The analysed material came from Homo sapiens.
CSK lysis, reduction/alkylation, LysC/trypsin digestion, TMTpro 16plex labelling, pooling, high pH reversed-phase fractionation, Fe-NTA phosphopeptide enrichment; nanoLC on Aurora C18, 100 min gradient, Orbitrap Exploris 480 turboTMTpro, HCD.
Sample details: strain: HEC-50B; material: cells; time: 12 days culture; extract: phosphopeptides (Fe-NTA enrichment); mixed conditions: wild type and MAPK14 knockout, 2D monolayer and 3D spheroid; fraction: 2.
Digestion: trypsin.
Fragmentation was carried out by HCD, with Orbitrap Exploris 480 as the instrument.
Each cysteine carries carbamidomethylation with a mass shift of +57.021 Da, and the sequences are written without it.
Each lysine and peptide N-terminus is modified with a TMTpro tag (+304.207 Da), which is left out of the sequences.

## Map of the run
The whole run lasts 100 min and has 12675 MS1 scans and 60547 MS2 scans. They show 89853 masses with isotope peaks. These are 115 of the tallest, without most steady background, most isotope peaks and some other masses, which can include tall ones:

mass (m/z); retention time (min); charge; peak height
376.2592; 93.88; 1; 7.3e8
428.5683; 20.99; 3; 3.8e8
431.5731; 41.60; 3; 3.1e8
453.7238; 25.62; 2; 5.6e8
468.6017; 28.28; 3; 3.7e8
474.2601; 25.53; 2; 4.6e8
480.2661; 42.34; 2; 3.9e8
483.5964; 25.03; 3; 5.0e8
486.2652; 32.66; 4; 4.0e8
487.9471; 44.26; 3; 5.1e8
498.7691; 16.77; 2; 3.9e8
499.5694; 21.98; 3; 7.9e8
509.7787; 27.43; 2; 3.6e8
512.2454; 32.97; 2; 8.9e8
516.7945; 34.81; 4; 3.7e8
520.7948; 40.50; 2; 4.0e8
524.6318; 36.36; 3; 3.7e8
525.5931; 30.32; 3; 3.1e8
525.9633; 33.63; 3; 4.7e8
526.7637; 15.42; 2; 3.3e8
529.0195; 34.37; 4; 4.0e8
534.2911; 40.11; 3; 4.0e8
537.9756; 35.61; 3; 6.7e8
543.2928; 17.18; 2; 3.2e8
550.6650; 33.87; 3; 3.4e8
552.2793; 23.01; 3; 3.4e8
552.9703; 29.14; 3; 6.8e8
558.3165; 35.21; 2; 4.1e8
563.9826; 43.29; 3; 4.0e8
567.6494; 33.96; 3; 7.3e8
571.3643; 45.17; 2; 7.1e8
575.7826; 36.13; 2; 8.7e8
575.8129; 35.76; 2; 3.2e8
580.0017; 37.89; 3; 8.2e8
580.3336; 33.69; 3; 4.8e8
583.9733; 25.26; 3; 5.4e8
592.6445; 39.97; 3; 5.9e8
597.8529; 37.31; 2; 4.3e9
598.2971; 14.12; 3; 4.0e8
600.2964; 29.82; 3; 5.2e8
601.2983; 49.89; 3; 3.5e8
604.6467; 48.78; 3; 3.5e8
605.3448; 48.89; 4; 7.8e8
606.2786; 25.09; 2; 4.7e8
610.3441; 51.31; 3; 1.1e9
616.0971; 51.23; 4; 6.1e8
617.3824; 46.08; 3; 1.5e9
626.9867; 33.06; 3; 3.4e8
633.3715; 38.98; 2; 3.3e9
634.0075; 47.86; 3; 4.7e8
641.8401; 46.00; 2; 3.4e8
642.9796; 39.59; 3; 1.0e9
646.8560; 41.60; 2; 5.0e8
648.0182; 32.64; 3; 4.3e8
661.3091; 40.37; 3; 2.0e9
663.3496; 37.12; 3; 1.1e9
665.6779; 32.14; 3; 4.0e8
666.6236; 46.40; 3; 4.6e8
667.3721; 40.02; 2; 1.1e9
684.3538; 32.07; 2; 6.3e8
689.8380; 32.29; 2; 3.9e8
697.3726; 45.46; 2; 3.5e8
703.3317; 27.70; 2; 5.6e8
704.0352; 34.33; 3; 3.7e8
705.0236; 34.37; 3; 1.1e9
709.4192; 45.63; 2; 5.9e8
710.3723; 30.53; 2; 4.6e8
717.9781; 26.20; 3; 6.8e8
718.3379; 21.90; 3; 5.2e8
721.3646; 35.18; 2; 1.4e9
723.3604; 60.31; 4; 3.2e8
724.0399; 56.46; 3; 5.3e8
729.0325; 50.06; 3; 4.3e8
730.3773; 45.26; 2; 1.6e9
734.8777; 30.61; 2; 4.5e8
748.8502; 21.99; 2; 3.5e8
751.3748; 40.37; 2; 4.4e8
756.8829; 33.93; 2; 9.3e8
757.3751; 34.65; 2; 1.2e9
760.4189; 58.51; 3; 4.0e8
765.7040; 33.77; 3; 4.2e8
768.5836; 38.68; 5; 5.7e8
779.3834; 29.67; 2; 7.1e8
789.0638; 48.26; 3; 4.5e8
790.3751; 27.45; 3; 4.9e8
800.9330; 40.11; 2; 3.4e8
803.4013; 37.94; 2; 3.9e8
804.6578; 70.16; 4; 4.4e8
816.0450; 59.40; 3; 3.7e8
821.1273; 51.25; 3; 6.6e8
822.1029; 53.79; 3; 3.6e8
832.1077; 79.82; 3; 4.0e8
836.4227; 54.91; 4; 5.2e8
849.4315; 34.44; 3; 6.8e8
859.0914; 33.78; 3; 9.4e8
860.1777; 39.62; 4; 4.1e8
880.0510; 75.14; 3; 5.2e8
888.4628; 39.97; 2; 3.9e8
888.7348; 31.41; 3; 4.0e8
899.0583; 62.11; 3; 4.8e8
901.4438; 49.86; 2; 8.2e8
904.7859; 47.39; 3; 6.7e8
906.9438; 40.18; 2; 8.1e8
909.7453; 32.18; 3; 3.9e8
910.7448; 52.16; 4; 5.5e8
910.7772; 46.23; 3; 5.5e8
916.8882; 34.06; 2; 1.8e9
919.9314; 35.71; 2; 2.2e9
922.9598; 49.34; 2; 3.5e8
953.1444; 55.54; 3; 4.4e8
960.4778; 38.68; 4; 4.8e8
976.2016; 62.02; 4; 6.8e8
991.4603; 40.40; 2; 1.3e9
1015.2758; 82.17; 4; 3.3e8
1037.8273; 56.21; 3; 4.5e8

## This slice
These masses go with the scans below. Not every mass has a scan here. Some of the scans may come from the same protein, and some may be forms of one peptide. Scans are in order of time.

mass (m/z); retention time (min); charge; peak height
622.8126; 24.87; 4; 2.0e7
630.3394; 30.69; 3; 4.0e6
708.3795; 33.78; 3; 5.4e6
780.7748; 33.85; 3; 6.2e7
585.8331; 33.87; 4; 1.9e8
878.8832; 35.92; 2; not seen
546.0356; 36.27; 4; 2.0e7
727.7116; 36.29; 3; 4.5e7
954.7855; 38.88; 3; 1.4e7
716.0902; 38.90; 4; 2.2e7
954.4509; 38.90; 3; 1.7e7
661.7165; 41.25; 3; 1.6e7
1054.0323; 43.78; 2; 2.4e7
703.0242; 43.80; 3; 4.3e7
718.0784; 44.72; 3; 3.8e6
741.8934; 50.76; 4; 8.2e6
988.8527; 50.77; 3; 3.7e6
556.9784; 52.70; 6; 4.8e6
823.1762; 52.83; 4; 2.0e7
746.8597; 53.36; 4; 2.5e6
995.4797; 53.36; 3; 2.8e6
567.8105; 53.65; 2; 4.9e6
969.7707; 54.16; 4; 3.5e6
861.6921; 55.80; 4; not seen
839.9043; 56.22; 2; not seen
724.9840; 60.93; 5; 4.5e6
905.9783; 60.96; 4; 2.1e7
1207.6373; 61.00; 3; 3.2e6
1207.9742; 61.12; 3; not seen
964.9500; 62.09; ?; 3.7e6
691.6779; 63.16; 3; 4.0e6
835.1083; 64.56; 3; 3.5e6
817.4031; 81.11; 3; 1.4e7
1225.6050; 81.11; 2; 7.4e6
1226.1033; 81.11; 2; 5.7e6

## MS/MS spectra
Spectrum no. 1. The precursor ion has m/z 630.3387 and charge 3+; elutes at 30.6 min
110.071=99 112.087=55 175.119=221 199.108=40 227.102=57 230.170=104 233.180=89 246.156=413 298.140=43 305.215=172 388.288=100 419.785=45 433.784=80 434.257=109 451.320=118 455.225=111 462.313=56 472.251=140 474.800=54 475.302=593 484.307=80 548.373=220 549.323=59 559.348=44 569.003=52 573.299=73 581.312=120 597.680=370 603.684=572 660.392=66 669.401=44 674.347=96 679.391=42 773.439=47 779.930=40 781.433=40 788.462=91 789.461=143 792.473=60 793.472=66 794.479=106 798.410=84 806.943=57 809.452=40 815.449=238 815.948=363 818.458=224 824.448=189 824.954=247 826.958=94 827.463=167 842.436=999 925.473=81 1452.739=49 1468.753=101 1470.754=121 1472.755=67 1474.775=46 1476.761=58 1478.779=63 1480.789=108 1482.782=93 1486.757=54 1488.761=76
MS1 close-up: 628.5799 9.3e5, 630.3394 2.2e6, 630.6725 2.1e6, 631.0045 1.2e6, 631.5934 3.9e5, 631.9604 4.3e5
Peptide: EKT(+79.97)PATTPEAR
P(correct): 0.99
Annotation:
immonium R-NH3	112.09
y1	175.12
y2	246.16
PEA internal	298.14
whole tag	305.22
b2^2	433.78
b1	434.26
y4-NH3	455.23
y4	472.25
b3-H3PO4^2	475.30
b5-H3PO4^2	559.35
y5	573.30
precursor-H3PO4^3	597.68
b7-H3PO4^2	660.39
y6	674.35
y10-H3PO4^2	679.39
b9-H3PO4^2	773.44
y8	842.44
y9-H3PO4	925.47

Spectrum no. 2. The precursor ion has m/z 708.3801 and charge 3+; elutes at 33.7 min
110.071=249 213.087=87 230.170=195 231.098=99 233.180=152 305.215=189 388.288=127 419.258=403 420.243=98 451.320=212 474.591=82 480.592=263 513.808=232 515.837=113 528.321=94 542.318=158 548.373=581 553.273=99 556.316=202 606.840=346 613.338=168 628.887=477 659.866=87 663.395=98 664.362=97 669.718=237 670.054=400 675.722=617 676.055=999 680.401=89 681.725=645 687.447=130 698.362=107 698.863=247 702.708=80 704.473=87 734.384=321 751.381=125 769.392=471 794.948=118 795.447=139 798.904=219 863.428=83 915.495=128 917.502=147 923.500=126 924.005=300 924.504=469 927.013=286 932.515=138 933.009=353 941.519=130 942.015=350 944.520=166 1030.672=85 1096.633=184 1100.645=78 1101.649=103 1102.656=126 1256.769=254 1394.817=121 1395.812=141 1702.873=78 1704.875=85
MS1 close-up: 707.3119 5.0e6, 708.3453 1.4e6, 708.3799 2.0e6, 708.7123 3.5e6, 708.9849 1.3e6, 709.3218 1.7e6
Peptide: NHGSS(+79.97)PEQVVRPK
P(correct): 0.99
Annotation:
immonium H	110.07
whole tag	305.22
b1	419.26
y1	451.32
y6^2	515.84
a2	528.32
y2	548.37
b2	556.32
b3	613.34
y8^2	628.89
y9-H3PO4^2	663.40
precursor-H3PO4^3	675.72
precursor-H3PO4^3 M+1	676.06
y3-NH3	687.45
precursor-NH3^3	702.71
y3	704.47
b5-H3PO4	769.39
y6	1030.67
y8	1256.77
y12	1704.88

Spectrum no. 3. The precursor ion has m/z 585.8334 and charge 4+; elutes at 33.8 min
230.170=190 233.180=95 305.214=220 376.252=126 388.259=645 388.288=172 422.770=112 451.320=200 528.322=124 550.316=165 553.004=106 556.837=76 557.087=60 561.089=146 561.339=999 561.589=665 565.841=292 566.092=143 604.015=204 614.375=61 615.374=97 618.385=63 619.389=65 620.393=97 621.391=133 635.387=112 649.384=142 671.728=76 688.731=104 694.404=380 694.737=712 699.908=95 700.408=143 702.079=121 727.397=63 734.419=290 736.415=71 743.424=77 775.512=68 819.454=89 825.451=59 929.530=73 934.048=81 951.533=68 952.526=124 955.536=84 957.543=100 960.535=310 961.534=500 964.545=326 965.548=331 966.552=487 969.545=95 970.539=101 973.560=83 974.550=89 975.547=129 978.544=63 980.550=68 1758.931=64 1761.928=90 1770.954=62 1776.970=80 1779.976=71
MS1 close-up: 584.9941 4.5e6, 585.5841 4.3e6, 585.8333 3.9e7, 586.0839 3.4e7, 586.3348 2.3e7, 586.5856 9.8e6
Peptide: ASSVSTKES(+79.97)PARK
P(correct): 0.99
Annotation:
whole tag	305.21
b1	376.25
y4^2	388.26
y5-H3PO4^2	422.77
y1	451.32
b3	550.32
precursor-H3PO4^4	561.34
precursor-H3PO4^4 M+1	561.59
a4	621.39
b7^2	635.39
b4	649.38
b8^2	699.91
b8^2 M+1	700.41
b9-H3PO4^2	734.42
b5	736.42
y7-H2O^2	743.42
y4	775.51
b6-H2O	819.45
y12-H3PO4^2	934.05

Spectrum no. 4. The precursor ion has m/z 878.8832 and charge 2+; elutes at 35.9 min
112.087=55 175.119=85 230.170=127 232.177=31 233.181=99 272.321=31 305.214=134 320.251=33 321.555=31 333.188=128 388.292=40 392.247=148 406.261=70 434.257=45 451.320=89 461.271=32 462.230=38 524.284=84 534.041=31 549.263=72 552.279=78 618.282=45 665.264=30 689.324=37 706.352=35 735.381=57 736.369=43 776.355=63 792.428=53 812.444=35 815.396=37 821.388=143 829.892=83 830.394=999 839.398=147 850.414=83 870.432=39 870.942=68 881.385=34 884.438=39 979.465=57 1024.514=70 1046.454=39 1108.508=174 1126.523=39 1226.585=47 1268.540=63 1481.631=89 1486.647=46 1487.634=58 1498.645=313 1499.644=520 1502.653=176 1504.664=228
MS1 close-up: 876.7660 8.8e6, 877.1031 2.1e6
Peptide: SCPSFSAS(+79.97)SEGTR
P(correct): 0.90
Other candidates: SCPSFS(+79.97)ASSEGTR [0.05]
Annotation (best match):
immonium R-NH3	112.09
y1	175.12
whole tag	305.21
y3	333.19
b1	392.25
y4	462.23
a2	524.28
y5	549.26
b2	552.28
y6-H3PO4	618.28
y7-H3PO4	689.32
b4	736.37
y8-H3PO4	776.36
precursor-H3PO4^2	829.89

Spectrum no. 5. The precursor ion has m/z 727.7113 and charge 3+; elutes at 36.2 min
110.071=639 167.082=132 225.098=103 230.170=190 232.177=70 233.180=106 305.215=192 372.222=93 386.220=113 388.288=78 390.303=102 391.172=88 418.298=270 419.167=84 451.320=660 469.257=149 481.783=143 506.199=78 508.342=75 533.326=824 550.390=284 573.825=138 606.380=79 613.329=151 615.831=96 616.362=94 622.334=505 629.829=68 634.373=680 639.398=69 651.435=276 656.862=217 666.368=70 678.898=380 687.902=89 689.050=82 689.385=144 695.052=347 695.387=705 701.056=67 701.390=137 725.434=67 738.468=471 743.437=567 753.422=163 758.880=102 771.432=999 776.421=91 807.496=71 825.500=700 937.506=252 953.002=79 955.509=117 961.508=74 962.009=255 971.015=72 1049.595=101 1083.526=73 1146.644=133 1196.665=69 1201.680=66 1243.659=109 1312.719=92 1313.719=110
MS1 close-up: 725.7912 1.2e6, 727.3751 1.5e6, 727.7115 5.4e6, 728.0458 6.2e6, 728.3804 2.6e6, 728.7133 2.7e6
Peptide: IDTHPS(+79.97)PSHSSTVK
P(correct): 0.99
Annotation:
immonium H	110.07
SH internal	225.10
whole tag	305.22
b4^2	386.22
a1	390.30
b1	418.30
y1	451.32
b6-H3PO4^2	469.26
y6^2	481.78
b2	533.33
y2	550.39
y8^2	573.83
a3	606.38
b3-H2O	616.36
b9-H3PO4^2	629.83
b3	634.37
y3	651.44
y10-H3PO4^2	656.86
precursor-H3PO4^3	695.05
precursor-H3PO4^3 M+1	695.39
y4	738.47
a4	743.44
b4-H2O	753.42
b4	771.43
y5-H2O	807.50
y5	825.50
b6-H3PO4	937.51
y7	1049.60
y8	1146.64
y10-H3PO4	1312.72
y10-H3PO4 M+1	1313.72

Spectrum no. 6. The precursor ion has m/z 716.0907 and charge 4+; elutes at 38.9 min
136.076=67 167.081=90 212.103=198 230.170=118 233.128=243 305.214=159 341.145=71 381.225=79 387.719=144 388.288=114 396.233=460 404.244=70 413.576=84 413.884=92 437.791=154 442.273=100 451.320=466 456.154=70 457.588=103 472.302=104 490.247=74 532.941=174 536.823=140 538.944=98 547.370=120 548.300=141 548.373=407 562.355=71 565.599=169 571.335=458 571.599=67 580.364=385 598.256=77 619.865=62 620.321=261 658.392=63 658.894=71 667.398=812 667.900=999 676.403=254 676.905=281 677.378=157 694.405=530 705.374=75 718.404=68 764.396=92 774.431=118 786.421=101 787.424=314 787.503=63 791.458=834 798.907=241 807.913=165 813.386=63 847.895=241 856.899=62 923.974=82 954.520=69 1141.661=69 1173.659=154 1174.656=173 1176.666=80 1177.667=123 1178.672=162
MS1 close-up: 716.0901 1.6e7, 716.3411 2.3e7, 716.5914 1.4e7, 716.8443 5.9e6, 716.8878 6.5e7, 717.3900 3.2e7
Peptide: HKS(+79.97)ES(+79.97)PCESPYPNEK
P(correct): 0.99
Annotation:
immonium Y	136.08
whole tag	305.21
PNE internal	341.15
y4-NH3^2	387.72
y4^2	396.23
b2^2	437.79
b1	442.27
y1	451.32
b3-H3PO4^2	472.30
b4-H3PO4^2	536.82
y2-H2O	562.36
y2	580.36
b5-H3PO4^2	620.32
y3-NH3	677.38
y3	694.41
y4-NH3	774.43
y4	791.46
b8-H3PO4^2	813.39
b9-H3PO4^2	856.90
y5	954.52

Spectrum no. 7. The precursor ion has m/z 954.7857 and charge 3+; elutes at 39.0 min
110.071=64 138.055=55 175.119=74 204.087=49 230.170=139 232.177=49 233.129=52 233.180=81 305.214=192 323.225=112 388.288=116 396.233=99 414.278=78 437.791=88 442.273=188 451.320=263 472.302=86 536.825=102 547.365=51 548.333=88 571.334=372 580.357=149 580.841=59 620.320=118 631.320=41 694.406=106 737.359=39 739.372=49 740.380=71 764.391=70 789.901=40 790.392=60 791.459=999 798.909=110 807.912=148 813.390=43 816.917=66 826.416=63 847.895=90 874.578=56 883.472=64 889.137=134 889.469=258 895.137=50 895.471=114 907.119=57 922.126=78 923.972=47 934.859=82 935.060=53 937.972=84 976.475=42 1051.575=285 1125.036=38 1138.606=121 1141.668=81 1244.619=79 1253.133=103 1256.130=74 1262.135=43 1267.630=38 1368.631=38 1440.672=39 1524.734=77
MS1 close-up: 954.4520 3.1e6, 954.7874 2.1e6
Peptide: HKS(+79.97)ES(+79.97)PCESPYPNEK picked at isotope +1
P(correct): 0.99
Annotation:
immonium H	110.07
whole tag	305.21
y4^2	396.23
a1	414.28
b2^2	437.79
b1	442.27
y1	451.32
b3-H3PO4^2	472.30
b4-H3PO4^2	536.83
y2	580.36
b5-H3PO4^2	620.32
y3	694.41
y4	791.46
b8-H3PO4^2	813.39
b2	874.58
y6	1051.58
y7	1138.61
y10	1524.73

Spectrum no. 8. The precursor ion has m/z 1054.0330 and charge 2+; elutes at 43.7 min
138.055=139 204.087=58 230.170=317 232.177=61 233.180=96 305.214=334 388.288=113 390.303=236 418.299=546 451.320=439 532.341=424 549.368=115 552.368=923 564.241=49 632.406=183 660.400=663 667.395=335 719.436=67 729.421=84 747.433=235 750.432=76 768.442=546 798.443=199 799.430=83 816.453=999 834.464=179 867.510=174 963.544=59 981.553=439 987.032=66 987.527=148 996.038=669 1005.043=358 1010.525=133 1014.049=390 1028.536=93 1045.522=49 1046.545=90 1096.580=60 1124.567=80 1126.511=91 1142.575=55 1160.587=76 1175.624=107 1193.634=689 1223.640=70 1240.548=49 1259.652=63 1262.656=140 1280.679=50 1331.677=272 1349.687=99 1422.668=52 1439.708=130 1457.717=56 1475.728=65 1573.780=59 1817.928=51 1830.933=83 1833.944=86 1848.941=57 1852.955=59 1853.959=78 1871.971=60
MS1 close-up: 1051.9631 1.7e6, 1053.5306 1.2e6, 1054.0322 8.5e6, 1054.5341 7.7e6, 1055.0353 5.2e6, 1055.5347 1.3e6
Peptide: LNQSS(+79.97)PDNVTDTK
P(correct): 0.99
Annotation:
whole tag	305.21
a1	390.30
b1	418.30
y1	451.32
b2	532.34
y2	552.37
a3	632.41
b3	660.40
y3	667.40
a4	719.44
b4-H2O	729.42
b4	747.43
y4-H2O	750.43
y4	768.44
b5-H3PO4	816.45
y5	867.51
y6-H2O	963.54
y6	981.55
precursor-H3PO4^2	1005.04
b7-H3PO4	1028.54
precursor-NH3^2	1045.52
y7	1096.58
b7	1126.51
b8-H3PO4	1142.58
y8-H2O	1175.62
y8	1193.63
b8	1240.55
y9-H3PO4	1262.66
y10-H3PO4	1349.69
b10-H2O	1422.67
b11-H3PO4	1457.72

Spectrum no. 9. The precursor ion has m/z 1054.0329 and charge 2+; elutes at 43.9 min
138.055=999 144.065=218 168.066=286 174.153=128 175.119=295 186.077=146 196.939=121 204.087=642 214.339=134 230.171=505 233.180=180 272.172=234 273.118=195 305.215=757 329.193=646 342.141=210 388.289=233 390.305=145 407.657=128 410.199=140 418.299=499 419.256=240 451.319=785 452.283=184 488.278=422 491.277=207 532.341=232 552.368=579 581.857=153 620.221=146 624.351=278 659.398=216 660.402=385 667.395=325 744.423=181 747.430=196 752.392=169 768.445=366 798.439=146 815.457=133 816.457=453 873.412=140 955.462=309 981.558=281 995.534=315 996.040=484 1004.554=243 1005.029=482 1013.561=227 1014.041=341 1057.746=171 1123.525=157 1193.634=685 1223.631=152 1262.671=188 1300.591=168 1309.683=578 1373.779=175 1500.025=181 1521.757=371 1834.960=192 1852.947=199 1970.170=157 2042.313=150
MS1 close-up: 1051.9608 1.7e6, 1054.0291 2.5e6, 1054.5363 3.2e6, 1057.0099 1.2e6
Same precursor as scan 8 and at about the same time. The peaks in common include scan 8's b3, b4, y1, y2, y3, y4, y6 and y8.
Peptide: LNQSS(+79.97)PDNVTDTK
P(correct): 0.99
Annotation:
whole tag	305.22
a1	390.31
b1	418.30
y1	451.32
y6^2	491.28
b2	532.34
y2	552.37
b3	660.40
y3	667.40
b4	747.43
y4	768.45
b5-H3PO4	816.46
y6	981.56
precursor-H3PO4^2	1005.03
y8	1193.63
y9-H3PO4	1262.67

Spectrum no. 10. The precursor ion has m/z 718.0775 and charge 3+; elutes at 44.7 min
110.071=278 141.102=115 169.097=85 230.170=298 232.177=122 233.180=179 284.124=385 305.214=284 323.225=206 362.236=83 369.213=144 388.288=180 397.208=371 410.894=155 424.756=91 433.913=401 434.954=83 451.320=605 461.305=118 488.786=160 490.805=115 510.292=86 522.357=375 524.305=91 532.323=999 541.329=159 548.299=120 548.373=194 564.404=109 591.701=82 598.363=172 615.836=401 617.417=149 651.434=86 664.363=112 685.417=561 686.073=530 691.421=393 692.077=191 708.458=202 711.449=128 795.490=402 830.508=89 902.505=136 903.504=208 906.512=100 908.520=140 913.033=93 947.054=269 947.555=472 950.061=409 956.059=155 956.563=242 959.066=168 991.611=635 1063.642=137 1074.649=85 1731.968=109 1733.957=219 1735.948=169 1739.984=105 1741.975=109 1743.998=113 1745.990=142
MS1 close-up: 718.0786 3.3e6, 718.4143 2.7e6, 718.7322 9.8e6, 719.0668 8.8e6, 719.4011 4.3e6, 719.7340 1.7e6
Peptide: GGEKT(+79.97)PVSGSLK
P(correct): 0.99
Annotation:
whole tag	305.21
b1	362.24
y1	451.32
b4^2	490.81
b5-H3PO4^2	532.32
b3	548.30
y2	564.40
y3	651.43
precursor-H3PO4^3	685.42
y4	708.46
y5	795.49
y7	991.61
b5-H3PO4	1063.64
y8-H3PO4	1074.65
y10	1733.96

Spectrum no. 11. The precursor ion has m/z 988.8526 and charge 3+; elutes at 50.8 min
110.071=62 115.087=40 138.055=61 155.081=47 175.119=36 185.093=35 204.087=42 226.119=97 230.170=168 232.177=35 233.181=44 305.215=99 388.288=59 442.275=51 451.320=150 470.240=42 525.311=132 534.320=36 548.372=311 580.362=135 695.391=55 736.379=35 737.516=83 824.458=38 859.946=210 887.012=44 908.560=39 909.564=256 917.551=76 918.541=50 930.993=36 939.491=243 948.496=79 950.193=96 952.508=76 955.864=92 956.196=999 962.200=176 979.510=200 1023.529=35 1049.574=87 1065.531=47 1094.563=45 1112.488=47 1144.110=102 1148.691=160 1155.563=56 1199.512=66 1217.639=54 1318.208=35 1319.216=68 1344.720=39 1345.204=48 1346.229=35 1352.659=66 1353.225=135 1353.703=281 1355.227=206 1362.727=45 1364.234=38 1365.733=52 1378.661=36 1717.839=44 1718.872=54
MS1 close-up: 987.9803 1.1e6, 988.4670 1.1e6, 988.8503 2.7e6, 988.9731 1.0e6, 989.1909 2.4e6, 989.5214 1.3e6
Peptide: KGDGIS(+79.97)PLREEAAGAEDEK
P(correct): 0.99
Annotation:
whole tag	305.22
y1	451.32
y2	580.36
y3	695.39
b1	737.52
y13^2	859.95
b11-H3PO4^2	887.01
b3	909.56
precursor-H3PO4^3	956.20
y16-H3PO4^2	979.51
y7	1023.53
y18-H3PO4^2	1065.53
y8	1094.56
b17-H3PO4^2	1144.11
b6-H3PO4	1148.69
y10	1352.66
y13	1718.87

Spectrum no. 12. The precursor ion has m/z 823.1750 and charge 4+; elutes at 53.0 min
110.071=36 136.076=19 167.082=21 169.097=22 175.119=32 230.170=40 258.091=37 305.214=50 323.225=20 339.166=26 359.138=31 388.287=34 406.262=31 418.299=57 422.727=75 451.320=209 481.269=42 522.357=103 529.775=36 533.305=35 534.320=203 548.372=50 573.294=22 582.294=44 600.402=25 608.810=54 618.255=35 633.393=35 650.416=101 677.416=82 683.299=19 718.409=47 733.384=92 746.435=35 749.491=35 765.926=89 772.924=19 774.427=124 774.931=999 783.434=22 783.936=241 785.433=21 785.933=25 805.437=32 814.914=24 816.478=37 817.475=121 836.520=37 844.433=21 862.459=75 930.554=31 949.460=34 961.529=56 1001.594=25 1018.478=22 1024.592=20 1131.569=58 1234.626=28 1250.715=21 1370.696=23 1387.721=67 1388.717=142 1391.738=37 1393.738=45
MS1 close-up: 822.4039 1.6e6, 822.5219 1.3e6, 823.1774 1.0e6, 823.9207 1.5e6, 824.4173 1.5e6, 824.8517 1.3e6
Peptide: TQPSSGVDSAVGTLPATS(+79.97)PQSTSVQAK
P(correct): 0.65
Other candidates: TQPSSGVDS(+79.97)AVGTLPATSPQSTSVQAK [0.10]; TQPSSGVDSAVGT(+79.97)LPATSPQSTSVQAK [0.10]; TQPSSGVDSAVGTLPAT(+79.97)SPQSTSVQAK [0.10]
Annotation (best match):
whole tag	305.21
b1	406.26
y1	451.32
y2	522.36
b2	534.32
y3-NH3	633.39
y3	650.42
b4	718.41
y4	749.49
b5	805.44
y5	836.52
b6	862.46
b7	961.53
y7	1024.59
b10	1234.63
y26-H3PO4^2	1393.74

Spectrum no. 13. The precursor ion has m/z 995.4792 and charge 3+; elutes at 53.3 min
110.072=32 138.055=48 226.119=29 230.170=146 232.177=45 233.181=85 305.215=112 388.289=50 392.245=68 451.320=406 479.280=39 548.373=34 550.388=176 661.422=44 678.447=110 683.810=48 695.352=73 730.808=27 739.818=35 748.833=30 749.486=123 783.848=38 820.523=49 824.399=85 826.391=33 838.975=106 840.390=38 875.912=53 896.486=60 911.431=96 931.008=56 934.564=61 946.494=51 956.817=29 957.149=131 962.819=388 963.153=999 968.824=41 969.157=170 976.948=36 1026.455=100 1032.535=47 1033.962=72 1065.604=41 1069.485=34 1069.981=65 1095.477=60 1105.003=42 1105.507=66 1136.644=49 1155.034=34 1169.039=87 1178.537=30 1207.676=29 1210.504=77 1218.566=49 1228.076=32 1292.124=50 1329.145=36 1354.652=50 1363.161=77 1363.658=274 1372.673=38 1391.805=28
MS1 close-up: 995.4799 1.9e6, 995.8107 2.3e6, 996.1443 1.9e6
Peptide: SSSEESDS(+79.97)DREALAAMNAAQVK
P(correct): 0.98
Annotation:
whole tag	305.22
b1	392.25
y1	451.32
b2	479.28
y2	550.39
y3-NH3	661.42
y3	678.45
b10-H3PO4^2	683.81
b4	695.35
y4	749.49
b12-H3PO4^2	783.85
y5	820.52
b5	824.40
y13^2	838.98
b13-H3PO4^2	840.39
b14-H3PO4^2	875.91
y14^2	896.49
b6	911.43
y15-H3PO4^2	931.01
y6	934.56
precursor-H3PO4^3	962.82
precursor-H3PO4^3 M+1	963.15
b16-H3PO4^2	976.95
b7	1026.46
b17-H3PO4^2	1033.96
y7	1065.60
b18-H3PO4^2	1069.49
b18-H3PO4^2 M+1	1069.98
b8-H3PO4	1095.48
b19-H3PO4^2	1105.00
b19-H3PO4^2 M+1	1105.51
y8	1136.64
b20-H3PO4^2	1169.04
y9	1207.68
b9-H3PO4	1210.50
b21-H3PO4^2	1218.57
y11	1391.81

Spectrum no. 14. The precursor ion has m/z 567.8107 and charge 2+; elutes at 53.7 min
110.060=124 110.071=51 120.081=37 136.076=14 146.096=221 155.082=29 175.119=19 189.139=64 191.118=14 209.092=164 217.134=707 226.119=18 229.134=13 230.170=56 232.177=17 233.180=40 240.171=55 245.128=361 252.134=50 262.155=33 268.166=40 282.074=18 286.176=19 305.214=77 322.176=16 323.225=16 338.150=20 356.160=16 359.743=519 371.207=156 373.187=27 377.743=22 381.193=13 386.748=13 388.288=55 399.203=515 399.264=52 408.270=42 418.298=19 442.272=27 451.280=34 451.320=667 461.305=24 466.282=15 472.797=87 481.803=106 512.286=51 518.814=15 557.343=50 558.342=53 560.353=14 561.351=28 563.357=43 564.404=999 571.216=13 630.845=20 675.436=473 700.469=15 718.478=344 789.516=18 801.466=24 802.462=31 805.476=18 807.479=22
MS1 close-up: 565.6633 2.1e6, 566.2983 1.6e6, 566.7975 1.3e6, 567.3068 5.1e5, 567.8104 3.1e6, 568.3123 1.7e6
Peptide: no confident match

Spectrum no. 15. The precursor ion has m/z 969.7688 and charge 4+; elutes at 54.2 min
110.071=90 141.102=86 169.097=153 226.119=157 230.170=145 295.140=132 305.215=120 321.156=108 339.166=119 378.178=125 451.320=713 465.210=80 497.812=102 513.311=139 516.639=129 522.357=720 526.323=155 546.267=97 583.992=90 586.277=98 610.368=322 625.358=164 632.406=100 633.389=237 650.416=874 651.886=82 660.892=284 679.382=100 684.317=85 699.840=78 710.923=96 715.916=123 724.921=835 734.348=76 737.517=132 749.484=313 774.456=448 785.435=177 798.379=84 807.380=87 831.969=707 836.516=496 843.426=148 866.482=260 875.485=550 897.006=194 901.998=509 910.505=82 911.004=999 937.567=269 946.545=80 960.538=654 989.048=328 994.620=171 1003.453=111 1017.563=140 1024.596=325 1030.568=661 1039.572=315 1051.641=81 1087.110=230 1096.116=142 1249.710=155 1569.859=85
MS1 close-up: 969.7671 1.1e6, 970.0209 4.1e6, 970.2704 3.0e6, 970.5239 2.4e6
Peptide: KQEGPATQVDSAVGTLPATS(+79.97)PQSTSVQAK
P(correct): 0.85
Other candidates: KQEGPATQVDSAVGTLPAT(+79.97)SPQSTSVQAK [0.10]
Annotation (best match):
PA-CO internal	141.10
PA internal	169.10
PQ internal	226.12
whole tag	305.22
y1	451.32
b3^2	497.81
y2	522.36
b4^2	526.32
b6^2	610.37
y9^2	625.36
y3-H2O	632.41
y3-NH3	633.39
y3	650.42
b7-H2O^2	651.89
b7^2	660.89
b8-H2O^2	715.92
b8^2	724.92
b1	737.52
y4	749.48
b9^2	774.46
b10^2	831.97
y5	836.52
y13^2	843.43
b11-H2O^2	866.48
b11^2	875.49
b12-H2O^2	902.00
b12^2	911.00
y6	937.57
b13^2	960.54
b14^2	989.05
b3	994.62
y7	1024.60
b15-H2O^2	1030.57
b15^2	1039.57
b4	1051.64
b16-H2O^2	1087.11
b16^2	1096.12
y9	1249.71

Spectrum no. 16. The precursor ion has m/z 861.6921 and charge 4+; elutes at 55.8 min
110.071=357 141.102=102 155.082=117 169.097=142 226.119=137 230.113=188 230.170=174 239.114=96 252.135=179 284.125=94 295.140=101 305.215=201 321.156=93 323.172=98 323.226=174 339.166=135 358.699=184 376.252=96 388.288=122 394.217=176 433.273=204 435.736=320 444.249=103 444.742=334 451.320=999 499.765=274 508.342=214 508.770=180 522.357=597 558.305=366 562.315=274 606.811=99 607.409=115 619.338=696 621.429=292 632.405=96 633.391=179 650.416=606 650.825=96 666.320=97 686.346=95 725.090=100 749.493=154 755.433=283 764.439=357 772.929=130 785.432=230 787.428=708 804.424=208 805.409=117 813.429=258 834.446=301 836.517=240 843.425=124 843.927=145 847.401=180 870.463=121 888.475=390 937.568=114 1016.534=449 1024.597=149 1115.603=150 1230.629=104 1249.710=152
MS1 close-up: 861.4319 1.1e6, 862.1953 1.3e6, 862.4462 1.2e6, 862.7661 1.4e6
Against scan 15, the neutral mass is about 432.31 Da lighter. The peaks in common include that scan's y1, y2, y3, y5, y6, y7, y9 and y13^2. Shifted by that mass: that scan's b3 to 562.32 (b2 here), b4 to 619.34 (b3 here).
Peptide: QEGPATQVDSAVGTLPATS(+79.97)PQSTSVQAK
P(correct): 0.75
Other candidates: QEGPATQVDS(+79.97)AVGTLPATSPQSTSVQAK [0.15]; QEGPATQVDSAVGTLPAT(+79.97)SPQSTSVQAK [0.10]
Annotation (best match):
PA-CO internal	141.10
GP internal	155.08
PA internal	169.10
PQ internal	226.12
TQ internal	230.11
EGP internal	284.13
whole tag	305.22
b1	433.27
y1	451.32
y2	522.36
b2	562.32
b3	619.34
y3-H2O	632.41
y3-NH3	633.39
y3	650.42
b5	787.43
y5	836.52
y13^2	843.43
y13^2 M+1	843.93
b6-H2O	870.46
b6	888.48
y6	937.57
b7	1016.53
y7	1024.60
b8	1115.60
b9	1230.63
y9	1249.71

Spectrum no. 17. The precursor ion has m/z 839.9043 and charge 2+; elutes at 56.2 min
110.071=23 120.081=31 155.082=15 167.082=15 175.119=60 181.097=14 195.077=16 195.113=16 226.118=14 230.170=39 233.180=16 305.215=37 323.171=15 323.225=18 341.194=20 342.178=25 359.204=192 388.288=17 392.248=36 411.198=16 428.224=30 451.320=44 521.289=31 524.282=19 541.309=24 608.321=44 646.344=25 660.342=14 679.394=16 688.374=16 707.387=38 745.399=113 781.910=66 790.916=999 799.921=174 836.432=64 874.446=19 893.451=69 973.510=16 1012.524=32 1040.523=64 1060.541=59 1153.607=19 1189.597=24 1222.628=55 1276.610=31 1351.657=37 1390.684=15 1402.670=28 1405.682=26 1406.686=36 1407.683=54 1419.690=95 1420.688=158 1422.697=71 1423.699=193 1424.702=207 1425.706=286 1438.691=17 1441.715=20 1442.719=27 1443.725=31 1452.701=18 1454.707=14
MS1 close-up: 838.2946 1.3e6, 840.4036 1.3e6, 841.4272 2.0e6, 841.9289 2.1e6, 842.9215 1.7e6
Peptide: SESVEGFLS(+79.97)PSR
P(correct): 0.99
Annotation:
immonium F	120.08
y1	175.12
whole tag	305.22
y3-H2O	341.19
y3-NH3	342.18
y3	359.20
b1	392.25
y4-H3PO4	428.22
b2	521.29
y5-H3PO4	541.31
b3	608.32
a4	679.39
y6-H3PO4	688.37
b4	707.39
y7-H3PO4	745.40
precursor-H3PO4^2	790.92
b5	836.43
y8-H3PO4	874.45
b6	893.45
y9-H3PO4	973.51
a7	1012.52
b7	1040.52
y10-H3PO4	1060.54
b8	1153.61
b9-H3PO4	1222.63

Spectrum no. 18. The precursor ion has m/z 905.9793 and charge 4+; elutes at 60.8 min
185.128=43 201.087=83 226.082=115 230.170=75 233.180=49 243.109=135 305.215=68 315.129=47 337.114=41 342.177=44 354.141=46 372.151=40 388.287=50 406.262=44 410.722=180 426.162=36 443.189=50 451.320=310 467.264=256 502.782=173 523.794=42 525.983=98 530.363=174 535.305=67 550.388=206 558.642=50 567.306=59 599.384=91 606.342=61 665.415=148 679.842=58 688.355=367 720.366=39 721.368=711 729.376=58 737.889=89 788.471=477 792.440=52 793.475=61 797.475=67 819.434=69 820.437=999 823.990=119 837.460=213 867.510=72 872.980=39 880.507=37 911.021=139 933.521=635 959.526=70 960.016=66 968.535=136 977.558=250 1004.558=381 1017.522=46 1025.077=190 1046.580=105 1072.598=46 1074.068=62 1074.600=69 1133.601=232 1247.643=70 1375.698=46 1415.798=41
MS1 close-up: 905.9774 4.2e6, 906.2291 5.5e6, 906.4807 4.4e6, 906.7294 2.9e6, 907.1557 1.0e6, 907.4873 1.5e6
Peptide: TEADVLAENQVLDSSAPKS(+79.97)PSQDVK
P(correct): 0.99
Annotation:
LA internal	185.13
EA internal	201.09
NQ internal	243.11
whole tag	305.22
AEN internal	315.13
NQV internal	342.18
ENQ-H2O internal	354.14
ENQ internal	372.15
b1	406.26
AENQ internal	443.19
y1	451.32
y7-H3PO4^2	523.79
PK internal	530.36
b2	535.31
y2	550.39
y9^3	558.64
b3	606.34
y3	665.42
b4	721.37
y9-H3PO4^2	788.47
a5	792.44
y4	793.48
b5	820.44
y10-H3PO4^2	823.99
y9^2	837.46
y11-H3PO4^2	867.51
y10^2	872.98
y5	880.51
y12-H3PO4^2	911.02
b6	933.52
y12^2	960.02
y13-H3PO4^2	968.54
y6	977.56
b7	1004.56
y13^2	1017.52
y14-H3PO4^2	1025.08
y7-H3PO4	1046.58
y14^2	1074.07
b8	1133.60
b9	1247.64
b10	1375.70

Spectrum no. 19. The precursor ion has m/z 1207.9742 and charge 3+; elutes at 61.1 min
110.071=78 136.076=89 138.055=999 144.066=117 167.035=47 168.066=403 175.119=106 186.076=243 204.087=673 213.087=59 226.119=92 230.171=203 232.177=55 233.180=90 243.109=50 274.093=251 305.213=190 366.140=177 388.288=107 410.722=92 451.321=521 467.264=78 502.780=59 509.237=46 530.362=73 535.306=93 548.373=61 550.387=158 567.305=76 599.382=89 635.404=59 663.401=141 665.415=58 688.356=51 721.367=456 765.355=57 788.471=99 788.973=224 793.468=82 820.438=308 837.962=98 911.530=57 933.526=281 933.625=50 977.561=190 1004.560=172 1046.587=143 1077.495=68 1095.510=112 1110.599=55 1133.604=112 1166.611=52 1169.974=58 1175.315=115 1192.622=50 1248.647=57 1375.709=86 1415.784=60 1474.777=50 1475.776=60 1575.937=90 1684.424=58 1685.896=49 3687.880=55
Peptide: TEADVLAENQVLDSSAPKS(+79.97)PSQDVK picked at isotope +1
P(correct): 0.98
Annotation:
whole tag	305.21
y1	451.32
b2	535.31
y2	550.39
y3	665.42
b4	721.37
y9-H3PO4^2	788.47
y9-H3PO4^2 M+1	788.97
y4	793.47
b5	820.44
b6	933.53
y6	977.56
b7	1004.56
y7-H3PO4	1046.59
b8	1133.60
b10	1375.71
b11	1474.78
b11 M+1	1475.78
y9-H3PO4	1575.94

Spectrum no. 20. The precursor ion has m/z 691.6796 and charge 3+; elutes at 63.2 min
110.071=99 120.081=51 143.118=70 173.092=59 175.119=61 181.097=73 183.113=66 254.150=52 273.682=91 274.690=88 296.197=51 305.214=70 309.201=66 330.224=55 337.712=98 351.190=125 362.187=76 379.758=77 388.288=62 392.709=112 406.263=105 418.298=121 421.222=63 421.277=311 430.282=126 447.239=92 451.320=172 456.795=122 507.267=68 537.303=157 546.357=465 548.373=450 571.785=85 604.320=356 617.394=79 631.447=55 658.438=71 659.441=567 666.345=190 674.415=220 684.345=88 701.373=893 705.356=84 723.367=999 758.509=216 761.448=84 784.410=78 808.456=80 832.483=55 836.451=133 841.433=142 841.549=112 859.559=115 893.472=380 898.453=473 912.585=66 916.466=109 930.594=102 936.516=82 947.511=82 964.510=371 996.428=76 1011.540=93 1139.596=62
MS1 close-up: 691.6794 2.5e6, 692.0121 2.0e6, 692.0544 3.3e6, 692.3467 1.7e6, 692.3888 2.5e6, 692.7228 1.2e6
Peptide: TMEGIGAIGGT(+79.97)PPAFNR
P(correct): 0.99
Annotation:
immonium F	120.08
y1	175.12
whole tag	305.21
y6^2	351.19
y7-H3PO4^2	392.71
b1	406.26
y8-H3PO4^2	421.22
y4	507.27
b2	537.30
y5	604.32
b3	666.35
y6-NH3	684.35
y6	701.37
b4-H2O	705.36
b4	723.37
y7-H3PO4	784.41
a5	808.46
b5	836.45
y8-H3PO4	841.43
b6	893.47
y9-H3PO4	898.45
a7	936.52
b7	964.51
y9	996.43
y10-H3PO4	1011.54
y12-H3PO4	1139.60

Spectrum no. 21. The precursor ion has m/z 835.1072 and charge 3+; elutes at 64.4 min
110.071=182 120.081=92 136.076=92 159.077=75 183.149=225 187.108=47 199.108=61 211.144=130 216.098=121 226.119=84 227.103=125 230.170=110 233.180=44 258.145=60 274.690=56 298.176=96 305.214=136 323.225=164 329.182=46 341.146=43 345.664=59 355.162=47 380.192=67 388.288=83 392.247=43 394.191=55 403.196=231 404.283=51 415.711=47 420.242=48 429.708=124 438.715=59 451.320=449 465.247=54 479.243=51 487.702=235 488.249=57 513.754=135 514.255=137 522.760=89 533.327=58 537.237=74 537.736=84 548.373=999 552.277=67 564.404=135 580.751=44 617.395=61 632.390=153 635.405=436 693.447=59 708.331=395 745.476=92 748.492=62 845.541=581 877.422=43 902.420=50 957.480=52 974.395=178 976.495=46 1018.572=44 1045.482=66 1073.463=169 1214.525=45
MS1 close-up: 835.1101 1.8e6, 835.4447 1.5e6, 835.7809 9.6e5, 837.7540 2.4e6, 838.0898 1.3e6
Peptide: SCSS(+79.97)PAVSAVSQLPLSPK
P(correct): 0.75
Other candidates: SCS(+79.97)SPAVSAVSQLPLSPK [0.20]
Annotation (best match):
SA internal	159.08
LP-CO internal	183.15
VS internal	187.11
LP internal	211.14
SQ internal	216.10
AVS internal	258.15
y2^2	274.69
PLS internal	298.18
whole tag	305.21
SQL internal	329.18
b1	392.25
y1	451.32
y2	548.37
b2	552.28
y3-H2O	617.40
y3	635.41
b4-H3PO4	708.33
y4	748.49
y5	845.54
b6	974.40
b7	1073.46

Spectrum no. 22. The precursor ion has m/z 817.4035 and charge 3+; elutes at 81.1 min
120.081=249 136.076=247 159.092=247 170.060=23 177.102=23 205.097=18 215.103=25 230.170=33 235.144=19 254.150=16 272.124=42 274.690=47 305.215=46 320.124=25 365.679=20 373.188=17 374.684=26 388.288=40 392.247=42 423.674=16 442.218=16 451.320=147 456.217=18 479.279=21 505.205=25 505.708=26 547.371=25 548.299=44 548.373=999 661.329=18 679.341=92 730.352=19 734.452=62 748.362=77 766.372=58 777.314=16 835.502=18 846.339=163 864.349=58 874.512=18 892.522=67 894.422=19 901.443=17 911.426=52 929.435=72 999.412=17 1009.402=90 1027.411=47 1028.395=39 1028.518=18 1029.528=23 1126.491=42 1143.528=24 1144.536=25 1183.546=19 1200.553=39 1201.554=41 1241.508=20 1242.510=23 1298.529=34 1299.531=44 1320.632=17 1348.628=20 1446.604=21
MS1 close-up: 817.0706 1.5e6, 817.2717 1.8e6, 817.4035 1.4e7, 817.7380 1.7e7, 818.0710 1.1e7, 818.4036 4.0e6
Peptide: SSS(+79.97)MSYVDGFIGTWPK
P(correct): 0.95
Annotation:
immonium F	120.08
immonium Y	136.08
immonium W	159.09
GF-CO internal	177.10
GF internal	205.10
VD internal	215.10
VDG internal	272.12
y2^2	274.69
whole tag	305.22
DGF internal	320.12
b1	392.25
y1	451.32
b2	479.28
b3-H3PO4	548.30
y2	548.37
b4-H3PO4	679.34
y3	734.45
b5-H3PO4	766.37
b4	777.31
y4	835.50
b5-H2O	846.34
b5	864.35
y5-H2O	874.51
y5	892.52
b6-H3PO4	929.44
a6	999.41
b6-H2O	1009.40
b6	1027.41
b7	1126.49
b8-H3PO4	1143.53
b8-H3PO4 M+1	1144.54
b9-H3PO4	1200.55
b9-H3PO4 M+1	1201.55
b8	1241.51
b8 M+1	1242.51
b9	1298.53
b9 M+1	1299.53

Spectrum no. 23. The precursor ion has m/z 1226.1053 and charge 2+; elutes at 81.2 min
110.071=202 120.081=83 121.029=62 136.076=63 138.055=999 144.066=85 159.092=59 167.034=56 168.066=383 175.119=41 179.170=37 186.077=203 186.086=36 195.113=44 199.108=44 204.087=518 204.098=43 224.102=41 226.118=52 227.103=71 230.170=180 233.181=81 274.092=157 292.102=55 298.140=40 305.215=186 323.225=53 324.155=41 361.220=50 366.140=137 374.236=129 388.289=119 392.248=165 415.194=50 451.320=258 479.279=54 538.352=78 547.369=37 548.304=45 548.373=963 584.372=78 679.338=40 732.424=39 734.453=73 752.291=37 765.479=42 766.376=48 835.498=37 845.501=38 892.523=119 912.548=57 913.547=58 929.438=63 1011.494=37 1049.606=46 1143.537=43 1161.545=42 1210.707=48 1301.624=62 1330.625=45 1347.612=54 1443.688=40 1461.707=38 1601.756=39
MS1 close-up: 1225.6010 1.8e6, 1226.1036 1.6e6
Peptide: SSS(+79.97)MSYVDGFIGTWPK picked at isotope +1
P(correct): 0.55
Other candidates: SSSMS(+79.97)YVDGFIGTWPK picked at isotope +1 [0.30]
Annotation (best match):
immonium F	120.08
immonium Y	136.08
immonium W	159.09
whole tag	305.22
b1	392.25
y1	451.32
b2	479.28
b3-H3PO4	548.30
y2	548.37
b4-H3PO4	679.34
y3	734.45
b5-H3PO4	766.38
y4	835.50
y5	892.52
b6-H3PO4	929.44
b8-H3PO4	1143.54
b10-H3PO4	1347.61

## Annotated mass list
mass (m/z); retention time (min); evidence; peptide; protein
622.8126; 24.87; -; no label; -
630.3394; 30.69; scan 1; EKT(+79.97)PATTPEAR; THOC2
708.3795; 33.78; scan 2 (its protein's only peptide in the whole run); NHGSS(+79.97)PEQVVRPK; PJA2 (rests on one peptide)
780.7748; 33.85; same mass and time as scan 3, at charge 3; ASSVSTKES(+79.97)PARK; TCOF1
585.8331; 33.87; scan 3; ASSVSTKES(+79.97)PARK; TCOF1
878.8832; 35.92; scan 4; SCPSFSAS(+79.97)SEGTR (site uncertain); DCK
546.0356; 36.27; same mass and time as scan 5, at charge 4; IDTHPS(+79.97)PSHSSTVK; THOC2
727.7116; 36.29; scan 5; IDTHPS(+79.97)PSHSSTVK; THOC2
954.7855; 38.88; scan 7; HKS(+79.97)ES(+79.97)PCESPYPNEK picked at isotope +1; THOC2
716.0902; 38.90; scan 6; HKS(+79.97)ES(+79.97)PCESPYPNEK; THOC2
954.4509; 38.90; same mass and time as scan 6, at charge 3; HKS(+79.97)ES(+79.97)PCESPYPNEK; THOC2
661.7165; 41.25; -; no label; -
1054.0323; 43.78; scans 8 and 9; LNQSS(+79.97)PDNVTDTK; CAMSAP2
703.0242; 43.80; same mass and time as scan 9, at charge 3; LNQSS(+79.97)PDNVTDTK; CAMSAP2
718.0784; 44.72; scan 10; GGEKT(+79.97)PVSGSLK; THOC2
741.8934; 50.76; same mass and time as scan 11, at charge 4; KGDGIS(+79.97)PLREEAAGAEDEK; CAMSAP2
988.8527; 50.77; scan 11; KGDGIS(+79.97)PLREEAAGAEDEK; CAMSAP2
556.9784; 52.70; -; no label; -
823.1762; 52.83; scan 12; TQPSSGVDSAVGTLPATS(+79.97)PQSTSVQAK (site uncertain); TCOF1
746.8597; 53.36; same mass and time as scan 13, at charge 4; SSSEESDS(+79.97)DREALAAMNAAQVK; TCOF1
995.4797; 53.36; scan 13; SSSEESDS(+79.97)DREALAAMNAAQVK; TCOF1
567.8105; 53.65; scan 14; no label; -
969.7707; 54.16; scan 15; KQEGPATQVDSAVGTLPATS(+79.97)PQSTSVQAK (site uncertain); a variant or close relative of TCOF1
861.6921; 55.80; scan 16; QEGPATQVDSAVGTLPATS(+79.97)PQSTSVQAK (site uncertain); a variant or close relative of TCOF1
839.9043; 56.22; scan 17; SESVEGFLS(+79.97)PSR; CAMSAP2
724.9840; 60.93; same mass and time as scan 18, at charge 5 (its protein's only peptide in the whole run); TEADVLAENQVLDSSAPKS(+79.97)PSQDVK; NUFIP1 (rests on one peptide)
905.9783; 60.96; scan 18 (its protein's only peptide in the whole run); TEADVLAENQVLDSSAPKS(+79.97)PSQDVK; NUFIP1 (rests on one peptide)
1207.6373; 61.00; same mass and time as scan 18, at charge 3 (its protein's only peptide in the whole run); TEADVLAENQVLDSSAPKS(+79.97)PSQDVK; NUFIP1 (rests on one peptide)
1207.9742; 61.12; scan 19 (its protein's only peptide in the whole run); TEADVLAENQVLDSSAPKS(+79.97)PSQDVK picked at isotope +1; NUFIP1 (rests on one peptide)
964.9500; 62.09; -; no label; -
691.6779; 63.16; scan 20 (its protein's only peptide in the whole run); TMEGIGAIGGT(+79.97)PPAFNR; NONO (rests on one peptide)
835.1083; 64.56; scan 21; SCSS(+79.97)PAVSAVSQLPLSPK (site uncertain); ICE1
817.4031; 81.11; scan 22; SSS(+79.97)MSYVDGFIGTWPK; CAMSAP2
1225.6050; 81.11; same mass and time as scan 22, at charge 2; SSS(+79.97)MSYVDGFIGTWPK; CAMSAP2
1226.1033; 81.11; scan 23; SSS(+79.97)MSYVDGFIGTWPK picked at isotope +1 (site uncertain); CAMSAP2

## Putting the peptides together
- Scans 1, 5, 6, 7 and 10: 4 peptides of THO complex subunit 2 (THOC2, Q8NI27). These scans cover residues 1283-1293, 1381-1392, 1412-1425 and 1512-1526 of its 1593 residues.
- Scans 3, 12, 13, 15 and 16: 5 peptides of Treacle protein (TCOF1, Q13428) or of its close relatives.
- Scans 8, 9, 11, 17, 22 and 23: 4 peptides of Calmodulin-regulated spectrin-associated protein 2 (CAMSAP2, Q08AD1). These scans cover residues 414-429, 595-607, 805-823 and 1311-1322 of its 1489 residues.